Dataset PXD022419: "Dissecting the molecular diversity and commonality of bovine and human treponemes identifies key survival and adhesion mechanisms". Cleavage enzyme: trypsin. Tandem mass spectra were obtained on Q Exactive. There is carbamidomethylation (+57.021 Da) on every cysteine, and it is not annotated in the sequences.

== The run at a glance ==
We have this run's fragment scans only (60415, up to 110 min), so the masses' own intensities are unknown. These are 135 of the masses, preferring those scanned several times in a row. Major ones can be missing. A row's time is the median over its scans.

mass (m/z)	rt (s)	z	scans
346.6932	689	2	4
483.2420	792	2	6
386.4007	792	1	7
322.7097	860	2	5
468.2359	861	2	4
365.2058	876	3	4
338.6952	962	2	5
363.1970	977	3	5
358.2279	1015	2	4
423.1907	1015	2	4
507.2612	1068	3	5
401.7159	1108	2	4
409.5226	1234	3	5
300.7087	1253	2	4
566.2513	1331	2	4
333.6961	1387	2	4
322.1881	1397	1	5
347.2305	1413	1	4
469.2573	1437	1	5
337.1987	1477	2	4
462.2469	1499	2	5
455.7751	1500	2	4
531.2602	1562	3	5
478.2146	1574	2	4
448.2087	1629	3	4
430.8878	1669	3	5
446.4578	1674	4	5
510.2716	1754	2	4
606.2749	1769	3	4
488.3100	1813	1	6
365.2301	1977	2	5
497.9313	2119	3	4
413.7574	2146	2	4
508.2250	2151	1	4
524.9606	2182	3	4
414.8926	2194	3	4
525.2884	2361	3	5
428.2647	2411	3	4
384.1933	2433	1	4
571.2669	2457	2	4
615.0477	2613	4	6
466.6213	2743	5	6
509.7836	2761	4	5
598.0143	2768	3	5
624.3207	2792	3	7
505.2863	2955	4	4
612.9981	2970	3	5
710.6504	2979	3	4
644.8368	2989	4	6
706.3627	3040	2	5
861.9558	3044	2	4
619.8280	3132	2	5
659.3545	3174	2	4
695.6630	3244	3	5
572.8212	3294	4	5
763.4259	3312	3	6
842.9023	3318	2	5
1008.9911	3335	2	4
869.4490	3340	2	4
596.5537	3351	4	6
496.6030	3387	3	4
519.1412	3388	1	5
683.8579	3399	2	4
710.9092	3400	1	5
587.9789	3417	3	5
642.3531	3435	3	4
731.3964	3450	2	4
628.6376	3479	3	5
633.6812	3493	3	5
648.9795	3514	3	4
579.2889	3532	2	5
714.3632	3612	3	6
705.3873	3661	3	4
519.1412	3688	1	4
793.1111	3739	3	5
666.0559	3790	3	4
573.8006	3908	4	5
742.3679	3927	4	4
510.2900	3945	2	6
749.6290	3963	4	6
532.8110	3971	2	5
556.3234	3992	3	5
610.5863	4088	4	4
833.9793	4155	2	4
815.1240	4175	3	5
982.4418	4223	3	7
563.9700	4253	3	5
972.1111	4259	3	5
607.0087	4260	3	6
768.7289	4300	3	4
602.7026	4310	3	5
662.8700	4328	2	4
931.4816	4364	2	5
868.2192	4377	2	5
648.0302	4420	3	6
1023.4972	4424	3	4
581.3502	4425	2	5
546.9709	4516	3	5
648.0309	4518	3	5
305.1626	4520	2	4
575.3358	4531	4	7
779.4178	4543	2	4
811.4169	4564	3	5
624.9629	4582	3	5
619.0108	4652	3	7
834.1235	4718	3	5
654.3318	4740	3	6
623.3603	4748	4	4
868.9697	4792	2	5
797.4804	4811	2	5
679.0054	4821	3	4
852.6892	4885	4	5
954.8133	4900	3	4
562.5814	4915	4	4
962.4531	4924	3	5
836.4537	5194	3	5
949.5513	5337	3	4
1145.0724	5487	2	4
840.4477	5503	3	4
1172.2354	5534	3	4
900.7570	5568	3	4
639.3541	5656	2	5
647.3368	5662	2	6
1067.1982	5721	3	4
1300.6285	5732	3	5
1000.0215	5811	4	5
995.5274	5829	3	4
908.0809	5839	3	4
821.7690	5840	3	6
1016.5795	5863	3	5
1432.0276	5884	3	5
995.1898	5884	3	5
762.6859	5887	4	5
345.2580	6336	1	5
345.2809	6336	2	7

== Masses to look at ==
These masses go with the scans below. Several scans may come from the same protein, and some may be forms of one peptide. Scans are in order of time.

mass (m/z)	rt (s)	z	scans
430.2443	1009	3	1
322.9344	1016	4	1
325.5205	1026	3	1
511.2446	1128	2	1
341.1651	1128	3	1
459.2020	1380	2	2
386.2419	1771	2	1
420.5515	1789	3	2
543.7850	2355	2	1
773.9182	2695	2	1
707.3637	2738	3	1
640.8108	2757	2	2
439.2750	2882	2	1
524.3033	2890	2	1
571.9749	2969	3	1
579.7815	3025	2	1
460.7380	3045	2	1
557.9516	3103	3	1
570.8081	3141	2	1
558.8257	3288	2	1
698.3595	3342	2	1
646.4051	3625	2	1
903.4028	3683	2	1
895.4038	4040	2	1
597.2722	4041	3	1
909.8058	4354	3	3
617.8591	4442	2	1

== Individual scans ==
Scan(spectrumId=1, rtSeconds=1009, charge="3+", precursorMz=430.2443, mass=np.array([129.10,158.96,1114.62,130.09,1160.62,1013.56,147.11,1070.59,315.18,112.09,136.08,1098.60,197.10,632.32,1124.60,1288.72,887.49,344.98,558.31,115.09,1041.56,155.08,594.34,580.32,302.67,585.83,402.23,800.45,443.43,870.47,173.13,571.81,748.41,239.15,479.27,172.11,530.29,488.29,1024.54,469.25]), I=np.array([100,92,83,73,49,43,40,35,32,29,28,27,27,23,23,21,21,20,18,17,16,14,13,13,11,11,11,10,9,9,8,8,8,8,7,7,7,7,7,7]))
Marked peaks: 147.11 is y1, 402.23 is y4, 594.34 is y11 2+, 315.18 is b3, 469.25 is b5, 632.32 is b6, 887.49 is b8, 1041.56 is b10, 571.81 is b11 2+, 129.10 is y1-H2O, 130.09 is y1-NH3, 479.27 is y9-NH3 2+, 585.83 is y11-NH3 2+, 870.47 is b8-NH3, 1024.54 is b10-NH3, 1124.60 is b11-H2O, 1288.72 is prec, 112.09 is imm R-NH3, 136.08 is imm Y
Ranked matches:
  TGRPGYVRPGTK - firm, 99%
Protein: DUF2259 domain-containing protein (FUT82_07340, A0A0B7GSA4, Treponema phagedenis)

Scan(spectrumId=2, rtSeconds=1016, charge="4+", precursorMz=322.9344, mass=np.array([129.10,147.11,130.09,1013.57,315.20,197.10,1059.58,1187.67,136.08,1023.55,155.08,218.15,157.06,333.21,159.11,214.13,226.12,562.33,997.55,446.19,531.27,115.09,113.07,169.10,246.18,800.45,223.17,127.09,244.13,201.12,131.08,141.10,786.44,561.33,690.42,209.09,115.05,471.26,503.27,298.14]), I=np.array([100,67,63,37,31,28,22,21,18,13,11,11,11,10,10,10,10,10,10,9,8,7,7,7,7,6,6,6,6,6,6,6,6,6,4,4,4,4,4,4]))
Marked peaks: 147.11 is y1, 1187.67 is y11, 129.10 is y1-H2O, 130.09 is y1-NH3, 1023.55 is b10-H2O, 131.08 is a2, 136.08 is imm Y
Ranked matches:
  TGRPGYVRPGTK - tentative, 60%
  ATTTLQGAAVIDK - speculative, 5%
  something else - speculative, 35%
Protein: DUF2259 domain-containing protein (FUT82_07340, A0A0B7GSA4, Treponema phagedenis), if the peptide is right

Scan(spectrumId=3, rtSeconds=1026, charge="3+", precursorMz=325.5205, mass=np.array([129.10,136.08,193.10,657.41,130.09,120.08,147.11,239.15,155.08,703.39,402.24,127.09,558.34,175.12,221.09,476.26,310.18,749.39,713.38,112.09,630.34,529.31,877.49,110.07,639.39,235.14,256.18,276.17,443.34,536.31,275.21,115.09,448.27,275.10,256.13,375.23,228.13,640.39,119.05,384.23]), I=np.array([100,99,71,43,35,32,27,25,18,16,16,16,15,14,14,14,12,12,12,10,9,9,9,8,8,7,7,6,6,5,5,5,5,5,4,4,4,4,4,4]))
Relative to scan 1, this peptide measures about 314.17 Da lighter. Recurring here: that scan's y1 and y4. Moved by the same mass: that scan's b5 to 155.08 (b2 here).
Marked peaks: 147.11 is y1, 402.24 is y4, 558.34 is y5, 657.41 is y6, 877.49 is y8, 155.08 is b2, 129.10 is y1-H2O, 130.09 is y1-NH3, 384.23 is y4-H2O, 639.39 is y6-H2O, 127.09 is a2, 193.10 is GY-CO internal, 221.09 is GY internal, 256.13 is PGT internal, 256.18 is VR internal, 476.26 is GYVR internal, 112.09 is imm R-NH3, 136.08 is imm Y
Ranked matches:
  PGYVRPGTK - firm, 99%
Protein: DUF2259 domain-containing protein (FUT82_07340, A0A0B7GSA4, Treponema phagedenis)

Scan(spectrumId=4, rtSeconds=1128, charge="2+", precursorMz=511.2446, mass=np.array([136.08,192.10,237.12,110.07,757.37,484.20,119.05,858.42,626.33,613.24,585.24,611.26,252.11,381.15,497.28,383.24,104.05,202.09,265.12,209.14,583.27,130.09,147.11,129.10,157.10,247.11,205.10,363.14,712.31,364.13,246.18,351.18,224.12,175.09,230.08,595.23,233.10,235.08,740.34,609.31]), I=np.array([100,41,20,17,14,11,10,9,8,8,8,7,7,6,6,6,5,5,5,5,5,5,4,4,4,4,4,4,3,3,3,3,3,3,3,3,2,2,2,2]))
Marked peaks: 147.11 is y1, 246.18 is y2, 383.24 is y3, 497.28 is y4, 626.33 is y5, 757.37 is y6, 858.42 is y7, 265.12 is b2, 129.10 is y1-H2O, 130.09 is y1-NH3, 609.31 is y5-NH3, 740.34 is y6-NH3, 247.11 is b2-H2O, 237.12 is a2, 205.10 is TM-CO internal, 224.12 is NH-CO internal, 233.10 is TM internal, 252.11 is NH internal, 351.18 is NHV internal, 363.14 is ENH-H2O internal, 381.15 is ENH internal, 104.05 is imm M, 110.07 is imm H, 136.08 is imm Y
Ranked matches:
  YTMENHVK - firm, 99%
Protein: Aminopeptidase (FUT82_05880, A0A0B7GV72, Treponema phagedenis)

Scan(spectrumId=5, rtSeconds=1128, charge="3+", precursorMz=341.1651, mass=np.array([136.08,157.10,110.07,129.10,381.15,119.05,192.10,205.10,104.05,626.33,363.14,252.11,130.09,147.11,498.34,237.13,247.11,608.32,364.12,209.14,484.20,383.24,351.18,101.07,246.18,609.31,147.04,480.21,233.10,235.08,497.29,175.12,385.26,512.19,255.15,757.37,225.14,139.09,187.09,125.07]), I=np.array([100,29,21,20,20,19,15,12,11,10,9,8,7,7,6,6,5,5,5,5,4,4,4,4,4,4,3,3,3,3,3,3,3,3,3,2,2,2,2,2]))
Same neutral mass as scan 4, at another charge and at about the same time. Recurring here: that scan's y1, y2, y3, y4, y5 and y6.
Marked peaks: 147.11 is y1, 246.18 is y2, 383.24 is y3, 497.29 is y4, 626.33 is y5, 757.37 is y6, 129.10 is y1-H2O, 130.09 is y1-NH3, 608.32 is y5-H2O, 609.31 is y5-NH3, 247.11 is b2-H2O, 205.10 is TM-CO internal, 233.10 is TM internal, 252.11 is NH internal, 351.18 is NHV internal, 363.14 is ENH-H2O internal, 381.15 is ENH internal, 512.19 is MENH internal, 104.05 is imm M, 110.07 is imm H, 136.08 is imm Y
Ranked matches:
  YTMENHVK - firm, 99%
Protein: Aminopeptidase (FUT82_05880, A0A0B7GV72, Treponema phagedenis)

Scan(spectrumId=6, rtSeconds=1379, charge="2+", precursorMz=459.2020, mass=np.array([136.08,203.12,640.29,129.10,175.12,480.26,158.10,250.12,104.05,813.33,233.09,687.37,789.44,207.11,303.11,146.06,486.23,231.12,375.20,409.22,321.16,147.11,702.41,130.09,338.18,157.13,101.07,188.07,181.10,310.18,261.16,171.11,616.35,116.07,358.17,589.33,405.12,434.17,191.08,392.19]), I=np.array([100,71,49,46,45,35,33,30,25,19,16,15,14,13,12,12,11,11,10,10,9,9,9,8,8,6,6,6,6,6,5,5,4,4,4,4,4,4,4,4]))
Marked peaks: 175.12 is y1, 338.18 is y2, 409.22 is y3, 480.26 is y4, 640.29 is y5, 321.16 is y2-NH3, 392.19 is y3-NH3, 250.12 is a2, 303.11 is CAA internal, 136.08 is imm Y
Ranked matches:
  NYCAAYR - firm, 99%
Protein: N-glycanase (FUT82_12725, A0AAE6IWY1, Treponema phagedenis)

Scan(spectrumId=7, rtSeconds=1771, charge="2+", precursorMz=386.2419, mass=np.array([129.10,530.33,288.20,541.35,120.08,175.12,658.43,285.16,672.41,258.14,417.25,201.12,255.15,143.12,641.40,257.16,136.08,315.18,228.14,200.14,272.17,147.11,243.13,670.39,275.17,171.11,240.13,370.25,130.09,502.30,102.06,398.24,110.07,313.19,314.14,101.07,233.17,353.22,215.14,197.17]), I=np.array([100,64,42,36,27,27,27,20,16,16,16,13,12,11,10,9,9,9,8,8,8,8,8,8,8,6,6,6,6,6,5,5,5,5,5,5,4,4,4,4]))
Marked peaks: 147.11 is y1, 275.17 is y2, 502.30 is y4, 672.41 is y6, 130.09 is y1-NH3, 257.16 is y2-H2O, 258.14 is y2-NH3, 370.25 is y3-H2O, 129.10 is a2, 285.16 is GLN internal, 398.24 is GLNI internal, 101.07 is imm Q
Ranked matches:
  VGLNIQK - firm, 99%
Protein: Aminopeptidase (FUT82_05880, A0A0B7GV72, Treponema phagedenis)

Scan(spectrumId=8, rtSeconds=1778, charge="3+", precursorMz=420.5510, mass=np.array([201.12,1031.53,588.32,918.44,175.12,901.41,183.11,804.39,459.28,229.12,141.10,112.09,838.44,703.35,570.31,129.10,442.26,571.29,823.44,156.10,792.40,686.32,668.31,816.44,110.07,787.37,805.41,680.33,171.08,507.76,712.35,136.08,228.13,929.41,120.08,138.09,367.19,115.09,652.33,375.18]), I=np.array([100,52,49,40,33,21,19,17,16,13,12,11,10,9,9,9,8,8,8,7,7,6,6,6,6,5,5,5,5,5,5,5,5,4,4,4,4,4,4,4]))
Marked peaks: 175.12 is y1, 459.28 is y4, 588.32 is y5, 703.35 is y6, 804.39 is y7, 918.44 is y8, 1031.53 is y9, 229.12 is b2, 442.26 is y4-NH3, 570.31 is y5-H2O, 571.29 is y5-NH3, 686.32 is y6-NH3, 787.37 is y7-NH3, 901.41 is y8-NH3, 507.76 is y9-NH3 2+, 201.12 is a2, 228.13 is LN internal, 112.09 is imm R-NH3
Ranked matches:
  DLLNTDEGARR - firm, 99%
Protein: Aminopeptidase (FUT82_05880, A0A0B7GV72, Treponema phagedenis)

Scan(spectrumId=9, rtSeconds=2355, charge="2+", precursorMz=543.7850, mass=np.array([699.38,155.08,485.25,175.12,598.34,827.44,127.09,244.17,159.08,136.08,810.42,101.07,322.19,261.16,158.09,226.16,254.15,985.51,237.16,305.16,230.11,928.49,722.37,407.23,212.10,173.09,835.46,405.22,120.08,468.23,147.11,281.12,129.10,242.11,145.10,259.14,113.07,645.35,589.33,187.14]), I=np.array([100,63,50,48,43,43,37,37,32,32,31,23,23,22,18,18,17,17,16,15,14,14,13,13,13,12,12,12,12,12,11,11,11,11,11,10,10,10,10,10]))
Marked peaks: 175.12 is y1, 322.19 is y2, 485.25 is y3, 598.34 is y4, 699.38 is y5, 827.44 is y6, 928.49 is y7, 985.51 is y8, 159.08 is b2, 158.09 is y1-NH3, 305.16 is y2-NH3, 468.23 is y3-NH3, 810.42 is y6-NH3, 405.22 is y6-H2O 2+, 242.11 is b3-H2O, 212.10 is TQ-H2O internal, 230.11 is TQ internal, 101.07 is imm Q, 120.08 is imm F, 136.08 is imm Y
Ranked matches:
  TGTQTLYFR - firm, 99%
Protein: DUF2259 domain-containing protein (FUT82_07340, A0A0B7GSA4, Treponema phagedenis)

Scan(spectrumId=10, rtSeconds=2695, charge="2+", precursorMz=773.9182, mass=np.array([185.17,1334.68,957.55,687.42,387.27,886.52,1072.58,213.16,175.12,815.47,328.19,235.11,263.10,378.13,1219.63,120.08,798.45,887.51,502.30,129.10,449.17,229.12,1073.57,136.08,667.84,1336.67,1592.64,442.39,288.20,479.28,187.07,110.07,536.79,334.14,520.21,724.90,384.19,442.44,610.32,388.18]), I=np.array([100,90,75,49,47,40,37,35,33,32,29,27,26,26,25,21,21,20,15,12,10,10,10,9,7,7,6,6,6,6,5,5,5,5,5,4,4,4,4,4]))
Marked peaks: 175.12 is y1, 288.20 is y2, 387.27 is y3, 502.30 is y4, 687.42 is y6, 815.47 is y7, 886.52 is y8, 957.55 is y9, 479.28 is y9 2+, 1072.58 is y10, 536.79 is y10 2+, 1219.63 is y11, 610.32 is y11 2+, 1334.68 is y12, 667.84 is y12 2+, 213.16 is b2, 328.19 is b3, 798.45 is y7-NH3, 185.17 is a2, 187.07 is DA internal, 229.12 is ID internal, 235.11 is DF-CO internal, 263.10 is DF internal, 334.14 is FDA internal, 378.13 is DFD internal, 449.17 is DFDA internal, 120.08 is imm F
Ranked matches:
  VIDFDAAQGKDVLR - firm, 99%
Protein: Aminopeptidase (FUT82_05880, A0A0B7GV72, Treponema phagedenis)

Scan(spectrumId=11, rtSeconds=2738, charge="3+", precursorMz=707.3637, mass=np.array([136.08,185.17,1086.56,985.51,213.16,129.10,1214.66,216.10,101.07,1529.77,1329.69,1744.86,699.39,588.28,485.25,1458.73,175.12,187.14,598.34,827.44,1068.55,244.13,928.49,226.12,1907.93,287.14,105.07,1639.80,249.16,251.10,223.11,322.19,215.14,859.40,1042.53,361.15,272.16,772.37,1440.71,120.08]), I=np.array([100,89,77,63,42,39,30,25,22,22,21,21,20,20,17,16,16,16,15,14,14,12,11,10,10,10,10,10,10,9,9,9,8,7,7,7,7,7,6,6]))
Relative to scan 9, the neutral mass is about 1033.51 Da heavier. The peaks in common include scan 9's y1, y2, y3, y4, y5, y6, y7 and y8.
Marked peaks: 175.12 is y1, 322.19 is y2, 485.25 is y3, 598.34 is y4, 699.39 is y5, 827.44 is y6, 928.49 is y7, 985.51 is y8, 1086.56 is y9, 1214.66 is y10, 1329.69 is y11, 1458.73 is y12, 1529.77 is y13, 1744.86 is y15, 1907.93 is y16, 213.16 is b2, 1068.55 is y9-H2O, 1440.71 is y12-H2O, 588.28 is b11-NH3 2+, 185.17 is a2, 187.14 is TL-CO internal, 215.14 is TL internal, 216.10 is SQ internal, 223.11 is YS-CO internal, 244.13 is DK internal, 251.10 is YS internal, 287.14 is SQA internal, 120.08 is imm F, 136.08 is imm Y
Ranked matches:
  VLYSQAEDKTGTQTLYFR - firm, 99%
Protein: DUF2259 domain-containing protein (FUT82_07340, A0A0B7GSA4, Treponema phagedenis)

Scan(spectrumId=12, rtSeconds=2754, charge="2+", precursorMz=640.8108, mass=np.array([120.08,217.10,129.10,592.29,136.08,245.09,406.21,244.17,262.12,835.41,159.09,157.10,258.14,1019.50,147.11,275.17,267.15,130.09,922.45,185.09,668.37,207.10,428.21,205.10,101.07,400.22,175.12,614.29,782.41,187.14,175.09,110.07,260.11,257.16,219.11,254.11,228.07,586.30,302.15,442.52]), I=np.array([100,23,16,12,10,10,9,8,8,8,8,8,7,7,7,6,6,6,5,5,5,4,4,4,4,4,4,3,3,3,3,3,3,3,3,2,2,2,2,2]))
Marked peaks: 147.11 is y1, 275.17 is y2, 406.21 is y3, 592.29 is y4, 835.41 is y7, 922.45 is y8, 1019.50 is y9, 262.12 is b2, 129.10 is y1-H2O, 130.09 is y1-NH3, 257.16 is y2-H2O, 258.14 is y2-NH3, 245.09 is b2-NH3, 157.10 is GV internal, 185.09 is PS internal, 260.11 is MQ internal, 428.21 is PSSGV internal, 614.29 is PSSGVW internal, 101.07 is imm Q, 120.08 is imm F, 159.09 is imm W
Ranked matches:
  FNPSSGVWMQK - firm, 99%
Protein: N-glycanase (FUT82_12725, A0AAE6IWY1, Treponema phagedenis)

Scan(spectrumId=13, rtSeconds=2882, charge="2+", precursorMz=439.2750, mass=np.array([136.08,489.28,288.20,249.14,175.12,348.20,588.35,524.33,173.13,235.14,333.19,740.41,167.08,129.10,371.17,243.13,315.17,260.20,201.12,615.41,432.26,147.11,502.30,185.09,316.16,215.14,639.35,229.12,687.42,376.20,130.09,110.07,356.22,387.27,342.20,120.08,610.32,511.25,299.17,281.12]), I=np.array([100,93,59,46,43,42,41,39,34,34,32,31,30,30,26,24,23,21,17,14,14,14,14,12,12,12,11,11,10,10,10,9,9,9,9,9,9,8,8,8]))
Marked peaks: 147.11 is y1, 260.20 is y2, 615.41 is y5, 129.10 is y1-H2O, 130.09 is y1-NH3, 235.14 is a2, 136.08 is imm Y
Ranked matches:
  YVELILK - good, 95%
Protein: Aminopeptidase (FUT82_05880, A0A0B7GV72, Treponema phagedenis)
Probable second peptide in the scan: ANIETVVVGVGTR (3+), giving 175.12 is y1, 299.17 is b3, 333.19 is y3, 432.26 is y4, 489.28 is y5, 588.35 is y6, 687.42 is y7

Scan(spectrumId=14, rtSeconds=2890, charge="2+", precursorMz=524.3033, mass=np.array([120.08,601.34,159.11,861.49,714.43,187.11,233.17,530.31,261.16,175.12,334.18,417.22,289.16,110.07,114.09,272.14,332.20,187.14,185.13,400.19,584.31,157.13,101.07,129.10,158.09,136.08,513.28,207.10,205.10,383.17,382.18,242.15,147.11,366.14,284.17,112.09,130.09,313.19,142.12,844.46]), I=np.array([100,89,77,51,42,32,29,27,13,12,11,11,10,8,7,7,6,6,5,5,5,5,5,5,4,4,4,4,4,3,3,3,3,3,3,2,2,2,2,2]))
Marked peaks: 175.12 is y1, 417.22 is y3, 530.31 is y4, 601.34 is y5, 714.43 is y6, 861.49 is y7, 187.11 is b2, 334.18 is b3, 158.09 is y1-NH3, 272.14 is y2-NH3, 400.19 is y3-NH3, 513.28 is y4-NH3, 584.31 is y5-NH3, 844.46 is y7-NH3, 159.11 is a2, 157.13 is LA-CO internal, 185.13 is LA internal, 233.17 is FL-CO internal, 242.15 is LQ internal, 261.16 is FL internal, 313.19 is ALQ internal, 332.20 is FLA internal, 101.07 is imm Q, 112.09 is imm R-NH3, 120.08 is imm F
Ranked matches:
  SVFLALQNR - firm, 99%
Protein: DUF2259 domain-containing protein (FUT82_07340, A0A0B7GSA4, Treponema phagedenis)

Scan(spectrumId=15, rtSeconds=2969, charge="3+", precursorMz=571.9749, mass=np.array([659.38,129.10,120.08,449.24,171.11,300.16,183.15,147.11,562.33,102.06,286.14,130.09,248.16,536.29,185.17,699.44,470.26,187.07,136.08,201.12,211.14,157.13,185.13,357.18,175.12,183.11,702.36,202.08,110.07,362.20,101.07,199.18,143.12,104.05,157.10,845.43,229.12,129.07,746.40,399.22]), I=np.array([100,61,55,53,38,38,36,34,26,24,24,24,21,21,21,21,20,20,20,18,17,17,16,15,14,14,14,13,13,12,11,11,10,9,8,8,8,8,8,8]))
Marked peaks: 147.11 is y1, 248.16 is y2, 362.20 is y3, 449.24 is y4, 562.33 is y5, 659.38 is y6, 746.40 is y7, 171.11 is b2, 300.16 is b3, 399.22 is b4, 470.26 is b5, 129.10 is y1-H2O, 130.09 is y1-NH3, 143.12 is a2, 157.10 is VG internal, 157.13 is AL-CO internal, 183.11 is IS-H2O internal, 183.15 is PI-CO internal, 185.13 is AL internal, 187.07 is GE internal, 201.12 is IS internal, 202.08 is NS internal, 211.14 is PI internal, 229.12 is EV internal, 286.14 is GEV internal, 357.18 is GEVA internal, 102.06 is imm E
Ranked matches:
  LGEVALVGDNSPISNTK - firm, 99%
Protein: Aminopeptidase (FUT82_05880, A0A0B7GV72, Treponema phagedenis)

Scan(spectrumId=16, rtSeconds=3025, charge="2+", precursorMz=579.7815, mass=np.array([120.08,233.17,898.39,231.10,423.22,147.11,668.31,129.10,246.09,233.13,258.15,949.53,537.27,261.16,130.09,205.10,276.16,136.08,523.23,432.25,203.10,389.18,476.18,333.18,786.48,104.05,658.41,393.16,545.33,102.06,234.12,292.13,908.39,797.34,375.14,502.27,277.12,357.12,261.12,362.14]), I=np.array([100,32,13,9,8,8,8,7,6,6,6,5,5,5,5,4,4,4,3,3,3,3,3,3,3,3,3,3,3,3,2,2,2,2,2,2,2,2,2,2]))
Marked peaks: 147.11 is y1, 276.16 is y2, 423.22 is y3, 537.27 is y4, 668.31 is y5, 797.34 is y6, 898.39 is y7, 261.16 is b2, 129.10 is y1-H2O, 130.09 is y1-NH3, 258.15 is y2-H2O, 233.17 is a2, 203.10 is TE-CO internal, 231.10 is TE internal, 246.09 is MN internal, 277.12 is FE internal, 357.12 is EMN-H2O internal, 362.14 is TEM internal, 375.14 is EMN internal, 393.16 is MNF internal, 476.18 is TEMN internal, 102.06 is imm E, 104.05 is imm M, 120.08 is imm F
Ranked matches:
  FLTEMNFEK - firm, 99%
Protein: Aminopeptidase (FUT82_05880, A0A0B7GV72, Treponema phagedenis)
Probable second peptide in the scan: IPYQLIVGEK (2+), giving 333.18 is y3, 432.25 is y4, 502.27 is b4, 545.33 is y5, 658.41 is y6, 786.48 is y7, 949.53 is y8

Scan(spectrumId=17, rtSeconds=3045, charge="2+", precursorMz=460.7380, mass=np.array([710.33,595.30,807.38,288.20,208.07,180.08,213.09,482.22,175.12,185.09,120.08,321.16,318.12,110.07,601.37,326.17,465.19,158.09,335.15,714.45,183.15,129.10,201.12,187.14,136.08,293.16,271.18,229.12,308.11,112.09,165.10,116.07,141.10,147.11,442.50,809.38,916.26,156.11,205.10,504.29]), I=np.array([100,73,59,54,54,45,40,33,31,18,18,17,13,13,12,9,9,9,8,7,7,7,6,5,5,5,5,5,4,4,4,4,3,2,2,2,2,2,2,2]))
Marked peaks: 175.12 is y1, 335.15 is y2, 482.22 is y3, 595.30 is y4, 710.33 is y5, 807.38 is y6, 326.17 is b3, 158.09 is y1-NH3, 318.12 is y2-NH3, 465.19 is y3-NH3, 183.15 is a2, 185.09 is PD-CO internal, 201.12 is DI-CO internal, 213.09 is PD internal, 229.12 is DI internal, 308.11 is FC internal, 112.09 is imm R-NH3, 120.08 is imm F
Ranked matches:
  IPDIFCR - firm, 99%
Protein: N-glycanase (FUT82_12725, A0AAE6IWY1, Treponema phagedenis)

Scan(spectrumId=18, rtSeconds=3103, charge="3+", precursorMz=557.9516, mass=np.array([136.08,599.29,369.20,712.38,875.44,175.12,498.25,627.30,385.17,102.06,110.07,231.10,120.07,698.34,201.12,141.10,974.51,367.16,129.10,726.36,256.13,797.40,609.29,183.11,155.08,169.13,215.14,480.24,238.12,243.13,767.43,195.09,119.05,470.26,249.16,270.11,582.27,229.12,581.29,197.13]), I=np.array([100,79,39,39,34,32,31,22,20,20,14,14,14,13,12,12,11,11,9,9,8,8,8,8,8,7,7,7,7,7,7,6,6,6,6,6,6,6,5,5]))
Marked peaks: 175.12 is y1, 369.20 is y3, 498.25 is y4, 599.29 is y5, 712.38 is y6, 875.44 is y7, 974.51 is y8, 698.34 is b7, 797.40 is b8, 581.29 is y5-H2O, 582.27 is y5-NH3, 141.10 is a2, 155.08 is PG internal, 195.09 is GH internal, 197.13 is LT-H2O internal, 201.12 is EV-CO internal, 215.14 is LT internal, 229.12 is EV internal, 231.10 is TE internal, 238.12 is PGT-H2O internal, 243.13 is EL internal, 256.13 is PGT internal, 385.17 is PGTE internal, 627.30 is PGTELE internal, 102.06 is imm E, 110.07 is imm H, 136.08 is imm Y
Ranked matches:
  APGTELEVYLTEGHR - firm, 99%
Protein: Aminopeptidase (FUT82_05880, A0A0B7GV72, Treponema phagedenis)

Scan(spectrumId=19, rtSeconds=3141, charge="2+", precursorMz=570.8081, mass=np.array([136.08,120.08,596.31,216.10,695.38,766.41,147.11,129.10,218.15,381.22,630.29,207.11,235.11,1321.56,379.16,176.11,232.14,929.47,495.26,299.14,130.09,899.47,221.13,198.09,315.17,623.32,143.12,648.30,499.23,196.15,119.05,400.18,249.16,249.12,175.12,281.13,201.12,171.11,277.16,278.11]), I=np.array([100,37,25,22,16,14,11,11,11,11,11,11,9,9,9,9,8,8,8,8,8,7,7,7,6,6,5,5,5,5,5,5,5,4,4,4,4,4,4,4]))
Marked peaks: 175.12 is y1, 232.14 is y2, 623.32 is y5, 899.47 is y7, 136.08 is imm Y
Ranked matches:
  QLYLYIDGR - firm, 99%
Protein: GerMN domain-containing protein (FUT82_12800, A0A0B7H1V5, Treponema phagedenis)
Probable second peptide in the scan: FTTNTTIYAVTNYAK (3+), giving 147.11 is y1, 218.15 is y2, 249.12 is b2, 381.22 is y3, 495.26 is y4, 596.31 is y5, 695.38 is y6, 766.41 is y7, 929.47 is y8

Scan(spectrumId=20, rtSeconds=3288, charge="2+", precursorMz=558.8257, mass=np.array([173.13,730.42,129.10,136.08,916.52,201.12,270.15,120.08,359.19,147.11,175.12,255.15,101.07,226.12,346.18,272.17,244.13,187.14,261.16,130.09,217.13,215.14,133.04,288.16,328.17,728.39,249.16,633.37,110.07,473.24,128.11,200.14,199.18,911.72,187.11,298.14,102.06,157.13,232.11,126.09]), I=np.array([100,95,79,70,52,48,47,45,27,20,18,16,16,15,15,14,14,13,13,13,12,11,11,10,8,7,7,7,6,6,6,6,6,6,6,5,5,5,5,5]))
Marked peaks: 175.12 is y1, 272.17 is y2, 633.37 is y5, 730.42 is y6, 916.52 is y8, 201.12 is b2, 288.16 is b3, 255.15 is y2-NH3, 270.15 is b3-H2O, 173.13 is a2, 187.11 is VS internal, 187.14 is TI-CO internal, 215.14 is TI internal, 328.17 is PFT-H2O internal, 346.18 is PFT internal, 120.08 is imm F
Ranked matches:
  TVSVPFTIPR - firm, 99%
Protein: N-glycanase (FUT82_12725, A0AAE6IWY1, Treponema phagedenis)

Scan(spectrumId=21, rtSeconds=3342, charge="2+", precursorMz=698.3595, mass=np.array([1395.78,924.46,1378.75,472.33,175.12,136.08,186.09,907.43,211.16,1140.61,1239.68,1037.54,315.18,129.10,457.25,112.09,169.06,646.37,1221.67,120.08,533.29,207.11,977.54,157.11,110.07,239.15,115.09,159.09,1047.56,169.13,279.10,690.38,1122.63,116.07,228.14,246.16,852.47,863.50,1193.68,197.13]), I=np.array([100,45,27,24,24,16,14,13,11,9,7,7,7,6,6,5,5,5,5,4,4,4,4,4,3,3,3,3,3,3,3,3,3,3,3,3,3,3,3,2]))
Marked peaks: 186.09 is b2, 129.10 is y1-H2O, 169.06 is b2-NH3, 110.07 is imm H, 120.08 is imm F
Ranked matches:
  GQIVDGFHFTFK - tentative, 60%
  something else - tentative, 40%
Protein: Aminopeptidase (FUT82_05880, A0A0B7GV72, Treponema phagedenis), if the peptide is right
Probable second peptide in the scan: RVYNIYDIIAR (2+), giving 175.12 is y1, 246.16 is y2, 472.33 is y4, 863.50 is y7, 924.46 is b7, 977.54 is y8, 1037.54 is b8, 1140.61 is y9, 1221.67 is b10, 1239.68 is y10

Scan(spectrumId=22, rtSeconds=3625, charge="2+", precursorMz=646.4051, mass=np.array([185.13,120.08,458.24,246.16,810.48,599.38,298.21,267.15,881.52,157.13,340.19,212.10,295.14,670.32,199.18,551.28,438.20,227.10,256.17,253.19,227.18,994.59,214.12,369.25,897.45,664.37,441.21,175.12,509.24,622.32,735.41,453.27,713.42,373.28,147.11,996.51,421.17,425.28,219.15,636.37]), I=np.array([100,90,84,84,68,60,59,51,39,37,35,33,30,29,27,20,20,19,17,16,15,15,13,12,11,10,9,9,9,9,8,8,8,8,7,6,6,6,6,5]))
Marked peaks: 147.11 is y1, 373.28 is y3, 599.38 is y5, 713.42 is y6, 810.48 is y7, 881.52 is y8, 994.59 is y9, 185.13 is b2, 298.21 is b3, 157.13 is a2, 340.19 is PEL internal, 369.25 is ALIA internal, 438.20 is PNPE internal, 453.27 is PELL internal, 551.28 is PNPEL internal, 664.37 is PNPELL internal
Ranked matches:
  LALIAPNPELLK - firm, 99%
Protein: Aminopeptidase (FUT82_05880, A0A0B7GV72, Treponema phagedenis)
Probable second peptide in the scan: FFVNLPDPDAR (2+), giving 175.12 is y1, 246.16 is y2, 295.14 is b2, 458.24 is y4, 670.32 is y6, 897.45 is y8, 996.51 is y9

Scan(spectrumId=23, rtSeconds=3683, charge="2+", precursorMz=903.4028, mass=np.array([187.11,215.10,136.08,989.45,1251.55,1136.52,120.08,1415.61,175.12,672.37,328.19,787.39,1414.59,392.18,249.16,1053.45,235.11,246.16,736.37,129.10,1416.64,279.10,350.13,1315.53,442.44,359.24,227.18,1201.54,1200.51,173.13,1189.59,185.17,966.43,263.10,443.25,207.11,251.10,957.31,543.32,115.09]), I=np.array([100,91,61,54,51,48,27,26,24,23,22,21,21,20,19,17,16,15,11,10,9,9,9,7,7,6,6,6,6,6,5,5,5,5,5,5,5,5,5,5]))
Marked peaks: 175.12 is y1, 246.16 is y2, 359.24 is y3, 736.37 is y6, 966.43 is y8, 1053.45 is y9, 1200.51 is y10, 215.10 is b2, 328.19 is b3, 443.25 is y4-NH3, 543.32 is y5-CH4SO, 672.37 is y6-CH4SO, 787.39 is y7-CH4SO, 989.45 is y9-CH4SO, 1136.52 is y10-CH4SO, 1251.55 is y11-CH4SO, 187.11 is a2, 207.11 is FS-CO internal, 235.11 is FS internal, 251.10 is YD-CO internal, 263.10 is DF internal, 279.10 is YD internal, 350.13 is DFS internal, 392.18 is IYD internal, 120.08 is imm F, 136.08 is imm Y
Ranked matches:
  DVIYDFSDDEM[Oxidation]TLAR - firm, 99%
Protein: Aminopeptidase (FUT82_05880, A0A0B7GV72, Treponema phagedenis)

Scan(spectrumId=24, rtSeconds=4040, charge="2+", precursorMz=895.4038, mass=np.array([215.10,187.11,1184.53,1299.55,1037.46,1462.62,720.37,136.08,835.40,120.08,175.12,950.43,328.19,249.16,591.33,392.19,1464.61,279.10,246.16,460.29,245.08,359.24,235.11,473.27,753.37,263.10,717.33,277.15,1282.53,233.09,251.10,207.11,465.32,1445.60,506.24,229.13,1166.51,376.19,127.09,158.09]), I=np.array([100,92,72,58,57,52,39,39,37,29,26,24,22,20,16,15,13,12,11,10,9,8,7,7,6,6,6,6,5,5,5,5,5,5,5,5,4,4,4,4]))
Against scan 23, the neutral mass is about 16.00 Da lighter. The peaks in common include that scan's b2, b3, y1, y2 and y3. Moved by the same mass: that scan's y6 to 720.37, y8 to 950.43, y9 to 1037.46, y10 to 1184.53.
Marked peaks: 175.12 is y1, 246.16 is y2, 359.24 is y3, 460.29 is y4, 591.33 is y5, 720.37 is y6, 835.40 is y7, 950.43 is y8, 1037.46 is y9, 1184.53 is y10, 1299.55 is y11, 1462.62 is y12, 215.10 is b2, 328.19 is b3, 158.09 is y1-NH3, 229.13 is y2-NH3, 1166.51 is y10-H2O, 1282.53 is y11-NH3, 1445.60 is y12-NH3, 187.11 is a2, 207.11 is FS-CO internal, 233.09 is MT internal, 235.11 is FS internal, 245.08 is DE internal, 249.16 is IY-CO internal, 251.10 is YD-CO internal, 263.10 is DF internal, 277.15 is IY internal, 279.10 is YD internal, 392.19 is IYD internal, 120.08 is imm F, 136.08 is imm Y
Ranked matches:
  DVIYDFSDDEMTLAR - firm, 99%
Protein: Aminopeptidase (FUT82_05880, A0A0B7GV72, Treponema phagedenis)

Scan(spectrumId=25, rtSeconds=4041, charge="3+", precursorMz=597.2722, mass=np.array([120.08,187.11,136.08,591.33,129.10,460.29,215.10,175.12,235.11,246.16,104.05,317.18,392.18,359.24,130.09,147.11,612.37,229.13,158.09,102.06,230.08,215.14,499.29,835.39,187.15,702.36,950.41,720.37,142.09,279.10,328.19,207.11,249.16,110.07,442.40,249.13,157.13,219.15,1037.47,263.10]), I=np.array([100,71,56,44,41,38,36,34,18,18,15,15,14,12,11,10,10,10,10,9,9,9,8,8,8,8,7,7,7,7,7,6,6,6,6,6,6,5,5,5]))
Same neutral mass as scan 24, in a different charge state and at about the same time. Shared peaks include scan 24's y2, y3, y4, y5, y6, y7, y8 and y9.
Marked peaks: 175.12 is y1, 246.16 is y2, 359.24 is y3, 460.29 is y4, 591.33 is y5, 720.37 is y6, 835.39 is y7, 950.41 is y8, 1037.47 is y9, 215.10 is b2, 328.19 is b3, 158.09 is y1-NH3, 229.13 is y2-NH3, 702.36 is y6-H2O, 187.11 is a2, 187.15 is TL-CO internal, 207.11 is FS-CO internal, 215.14 is TL internal, 235.11 is FS internal, 263.10 is DF internal, 279.10 is YD internal, 392.18 is IYD internal, 102.06 is imm E, 104.05 is imm M, 120.08 is imm F, 136.08 is imm Y
Ranked matches:
  DVIYDFSDDEMTLAR - firm, 99%
Protein: Aminopeptidase (FUT82_05880, A0A0B7GV72, Treponema phagedenis)

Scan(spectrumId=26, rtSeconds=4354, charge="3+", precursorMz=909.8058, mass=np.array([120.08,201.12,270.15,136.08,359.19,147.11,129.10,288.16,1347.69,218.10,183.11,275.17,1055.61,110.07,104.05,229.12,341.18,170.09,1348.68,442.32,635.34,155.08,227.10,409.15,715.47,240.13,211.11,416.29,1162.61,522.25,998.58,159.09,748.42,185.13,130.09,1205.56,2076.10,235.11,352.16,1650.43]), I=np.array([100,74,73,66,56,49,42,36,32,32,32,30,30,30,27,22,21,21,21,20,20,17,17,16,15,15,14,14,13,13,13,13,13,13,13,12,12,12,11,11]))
Marked peaks: 147.11 is y1, 416.29 is y4, 715.47 is y7, 998.58 is y10, 1055.61 is y11, 229.12 is b2, 129.10 is y1-H2O, 130.09 is y1-NH3, 211.11 is b2-H2O, 201.12 is a2, 352.16 is HVD internal, 104.05 is imm M, 110.07 is imm H, 120.08 is imm F
Ranked matches:
  EVGMNNSVIHVDFMVGGPELSVIGVK - tentative, 60%
  something else - tentative, 40%
Protein: Aminopeptidase (FUT82_05880, A0A0B7GV72, Treponema phagedenis), if the peptide is right
Probable second peptide in the scan: SSLAIGQWEVILNSSSK (2+), giving 288.16 is b3, 359.19 is b4, 522.25 is y5, 748.42 is y7, 1162.61 is y10, 1347.69 is y12

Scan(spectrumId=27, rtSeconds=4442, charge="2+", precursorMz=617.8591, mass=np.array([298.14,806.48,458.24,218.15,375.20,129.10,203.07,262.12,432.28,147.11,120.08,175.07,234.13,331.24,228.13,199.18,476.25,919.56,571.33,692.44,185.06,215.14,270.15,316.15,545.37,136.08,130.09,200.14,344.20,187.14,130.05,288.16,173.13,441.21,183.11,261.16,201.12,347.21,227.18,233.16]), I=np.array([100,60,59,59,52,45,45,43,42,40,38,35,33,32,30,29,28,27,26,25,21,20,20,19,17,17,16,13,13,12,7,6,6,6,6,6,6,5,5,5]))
Marked peaks: 147.11 is y1, 218.15 is y2, 331.24 is y3, 432.28 is y4, 545.37 is y5, 692.44 is y6, 806.48 is y7, 919.56 is y8, 203.07 is b2, 316.15 is b3, 129.10 is y1-H2O, 130.09 is y1-NH3, 200.14 is y2-H2O, 201.12 is y2-NH3, 185.06 is b2-H2O, 298.14 is b3-H2O, 175.07 is a2, 288.16 is a3, 187.14 is LT-CO internal, 199.18 is LI-CO internal, 215.14 is LT internal, 227.18 is LI internal, 228.13 is IN internal, 233.16 is FL-CO internal, 234.13 is NF-CO internal, 261.16 is FL internal, 262.12 is NF internal, 375.20 is INF internal, 476.25 is NFLT internal, 120.08 is imm F
Ranked matches:
  DSLINFLTIAK - firm, 99%
Protein: N-glycanase (FUT82_12725, A0AAE6IWY1, Treponema phagedenis)

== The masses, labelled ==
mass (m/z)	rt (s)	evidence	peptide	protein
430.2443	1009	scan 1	TGRPGYVRPGTK	DUF2259 domain-containing protein (A0A0B7GSA4)
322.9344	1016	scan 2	TGRPGYVRPGTK (uncertain)	DUF2259 domain-containing protein (A0A0B7GSA4), if the peptide is right
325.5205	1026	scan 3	PGYVRPGTK	DUF2259 domain-containing protein (A0A0B7GSA4)
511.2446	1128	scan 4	YTMENHVK	Aminopeptidase (A0A0B7GV72)
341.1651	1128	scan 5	YTMENHVK	Aminopeptidase (A0A0B7GV72)
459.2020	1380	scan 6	NYCAAYR	N-glycanase (A0AAE6IWY1)
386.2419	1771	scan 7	VGLNIQK	Aminopeptidase (A0A0B7GV72)
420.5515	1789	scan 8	DLLNTDEGARR	Aminopeptidase (A0A0B7GV72)
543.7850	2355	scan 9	TGTQTLYFR	DUF2259 domain-containing protein (A0A0B7GSA4)
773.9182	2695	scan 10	VIDFDAAQGKDVLR	Aminopeptidase (A0A0B7GV72)
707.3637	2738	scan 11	VLYSQAEDKTGTQTLYFR	DUF2259 domain-containing protein (A0A0B7GSA4)
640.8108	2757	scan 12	FNPSSGVWMQK	N-glycanase (A0AAE6IWY1)
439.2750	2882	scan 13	YVELILK	Aminopeptidase (A0A0B7GV72)
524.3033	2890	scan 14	SVFLALQNR	DUF2259 domain-containing protein (A0A0B7GSA4)
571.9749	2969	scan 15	LGEVALVGDNSPISNTK	Aminopeptidase (A0A0B7GV72)
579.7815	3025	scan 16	FLTEMNFEK	Aminopeptidase (A0A0B7GV72)
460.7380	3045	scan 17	IPDIFCR	N-glycanase (A0AAE6IWY1)
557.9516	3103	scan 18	APGTELEVYLTEGHR	Aminopeptidase (A0A0B7GV72)
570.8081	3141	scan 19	QLYLYIDGR	GerMN domain-containing protein (A0A0B7H1V5)
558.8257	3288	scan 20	TVSVPFTIPR	N-glycanase (A0AAE6IWY1)
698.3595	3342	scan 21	GQIVDGFHFTFK (uncertain)	Aminopeptidase (A0A0B7GV72), if the peptide is right
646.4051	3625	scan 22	LALIAPNPELLK	Aminopeptidase (A0A0B7GV72)
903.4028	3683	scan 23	DVIYDFSDDEM[Oxidation]TLAR	Aminopeptidase (A0A0B7GV72)
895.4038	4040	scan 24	DVIYDFSDDEMTLAR	Aminopeptidase (A0A0B7GV72)
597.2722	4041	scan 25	DVIYDFSDDEMTLAR	Aminopeptidase (A0A0B7GV72)
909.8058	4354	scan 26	EVGMNNSVIHVDFMVGGPELSVIGVK (uncertain)	Aminopeptidase (A0A0B7GV72), if the peptide is right
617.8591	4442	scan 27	DSLINFLTIAK	N-glycanase (A0AAE6IWY1)

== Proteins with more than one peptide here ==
- Scans 1, 3, 9, 11 and 14: 5 peptides of DUF2259 domain-containing protein (FUT82_07340, A0A0B7GSA4, Treponema phagedenis). These scans cover residues 86-94, 112-129 and 171-182 of its 225 residues. Scan 2 may belong here too.
- Scans 4, 5, 7, 8, 10, 13, 15, 16, 18, 22, 23, 24 and 25: 10 peptides of Aminopeptidase (FUT82_05880, A0A0B7GV72, Treponema phagedenis). These scans cover residues 9-22, 52-66, 97-108, 132-139, 199-207, 212-226 and 287-328 of its 408 residues. Scans 21 and 26 may belong here too.
- Scans 6, 12, 17, 20 and 27: 5 peptides of N-glycanase (FUT82_12725, A0AAE6IWY1, Treponema phagedenis). These scans cover residues 110-120, 249-255, 257-266, 311-317 and 319-329 of its 410 residues.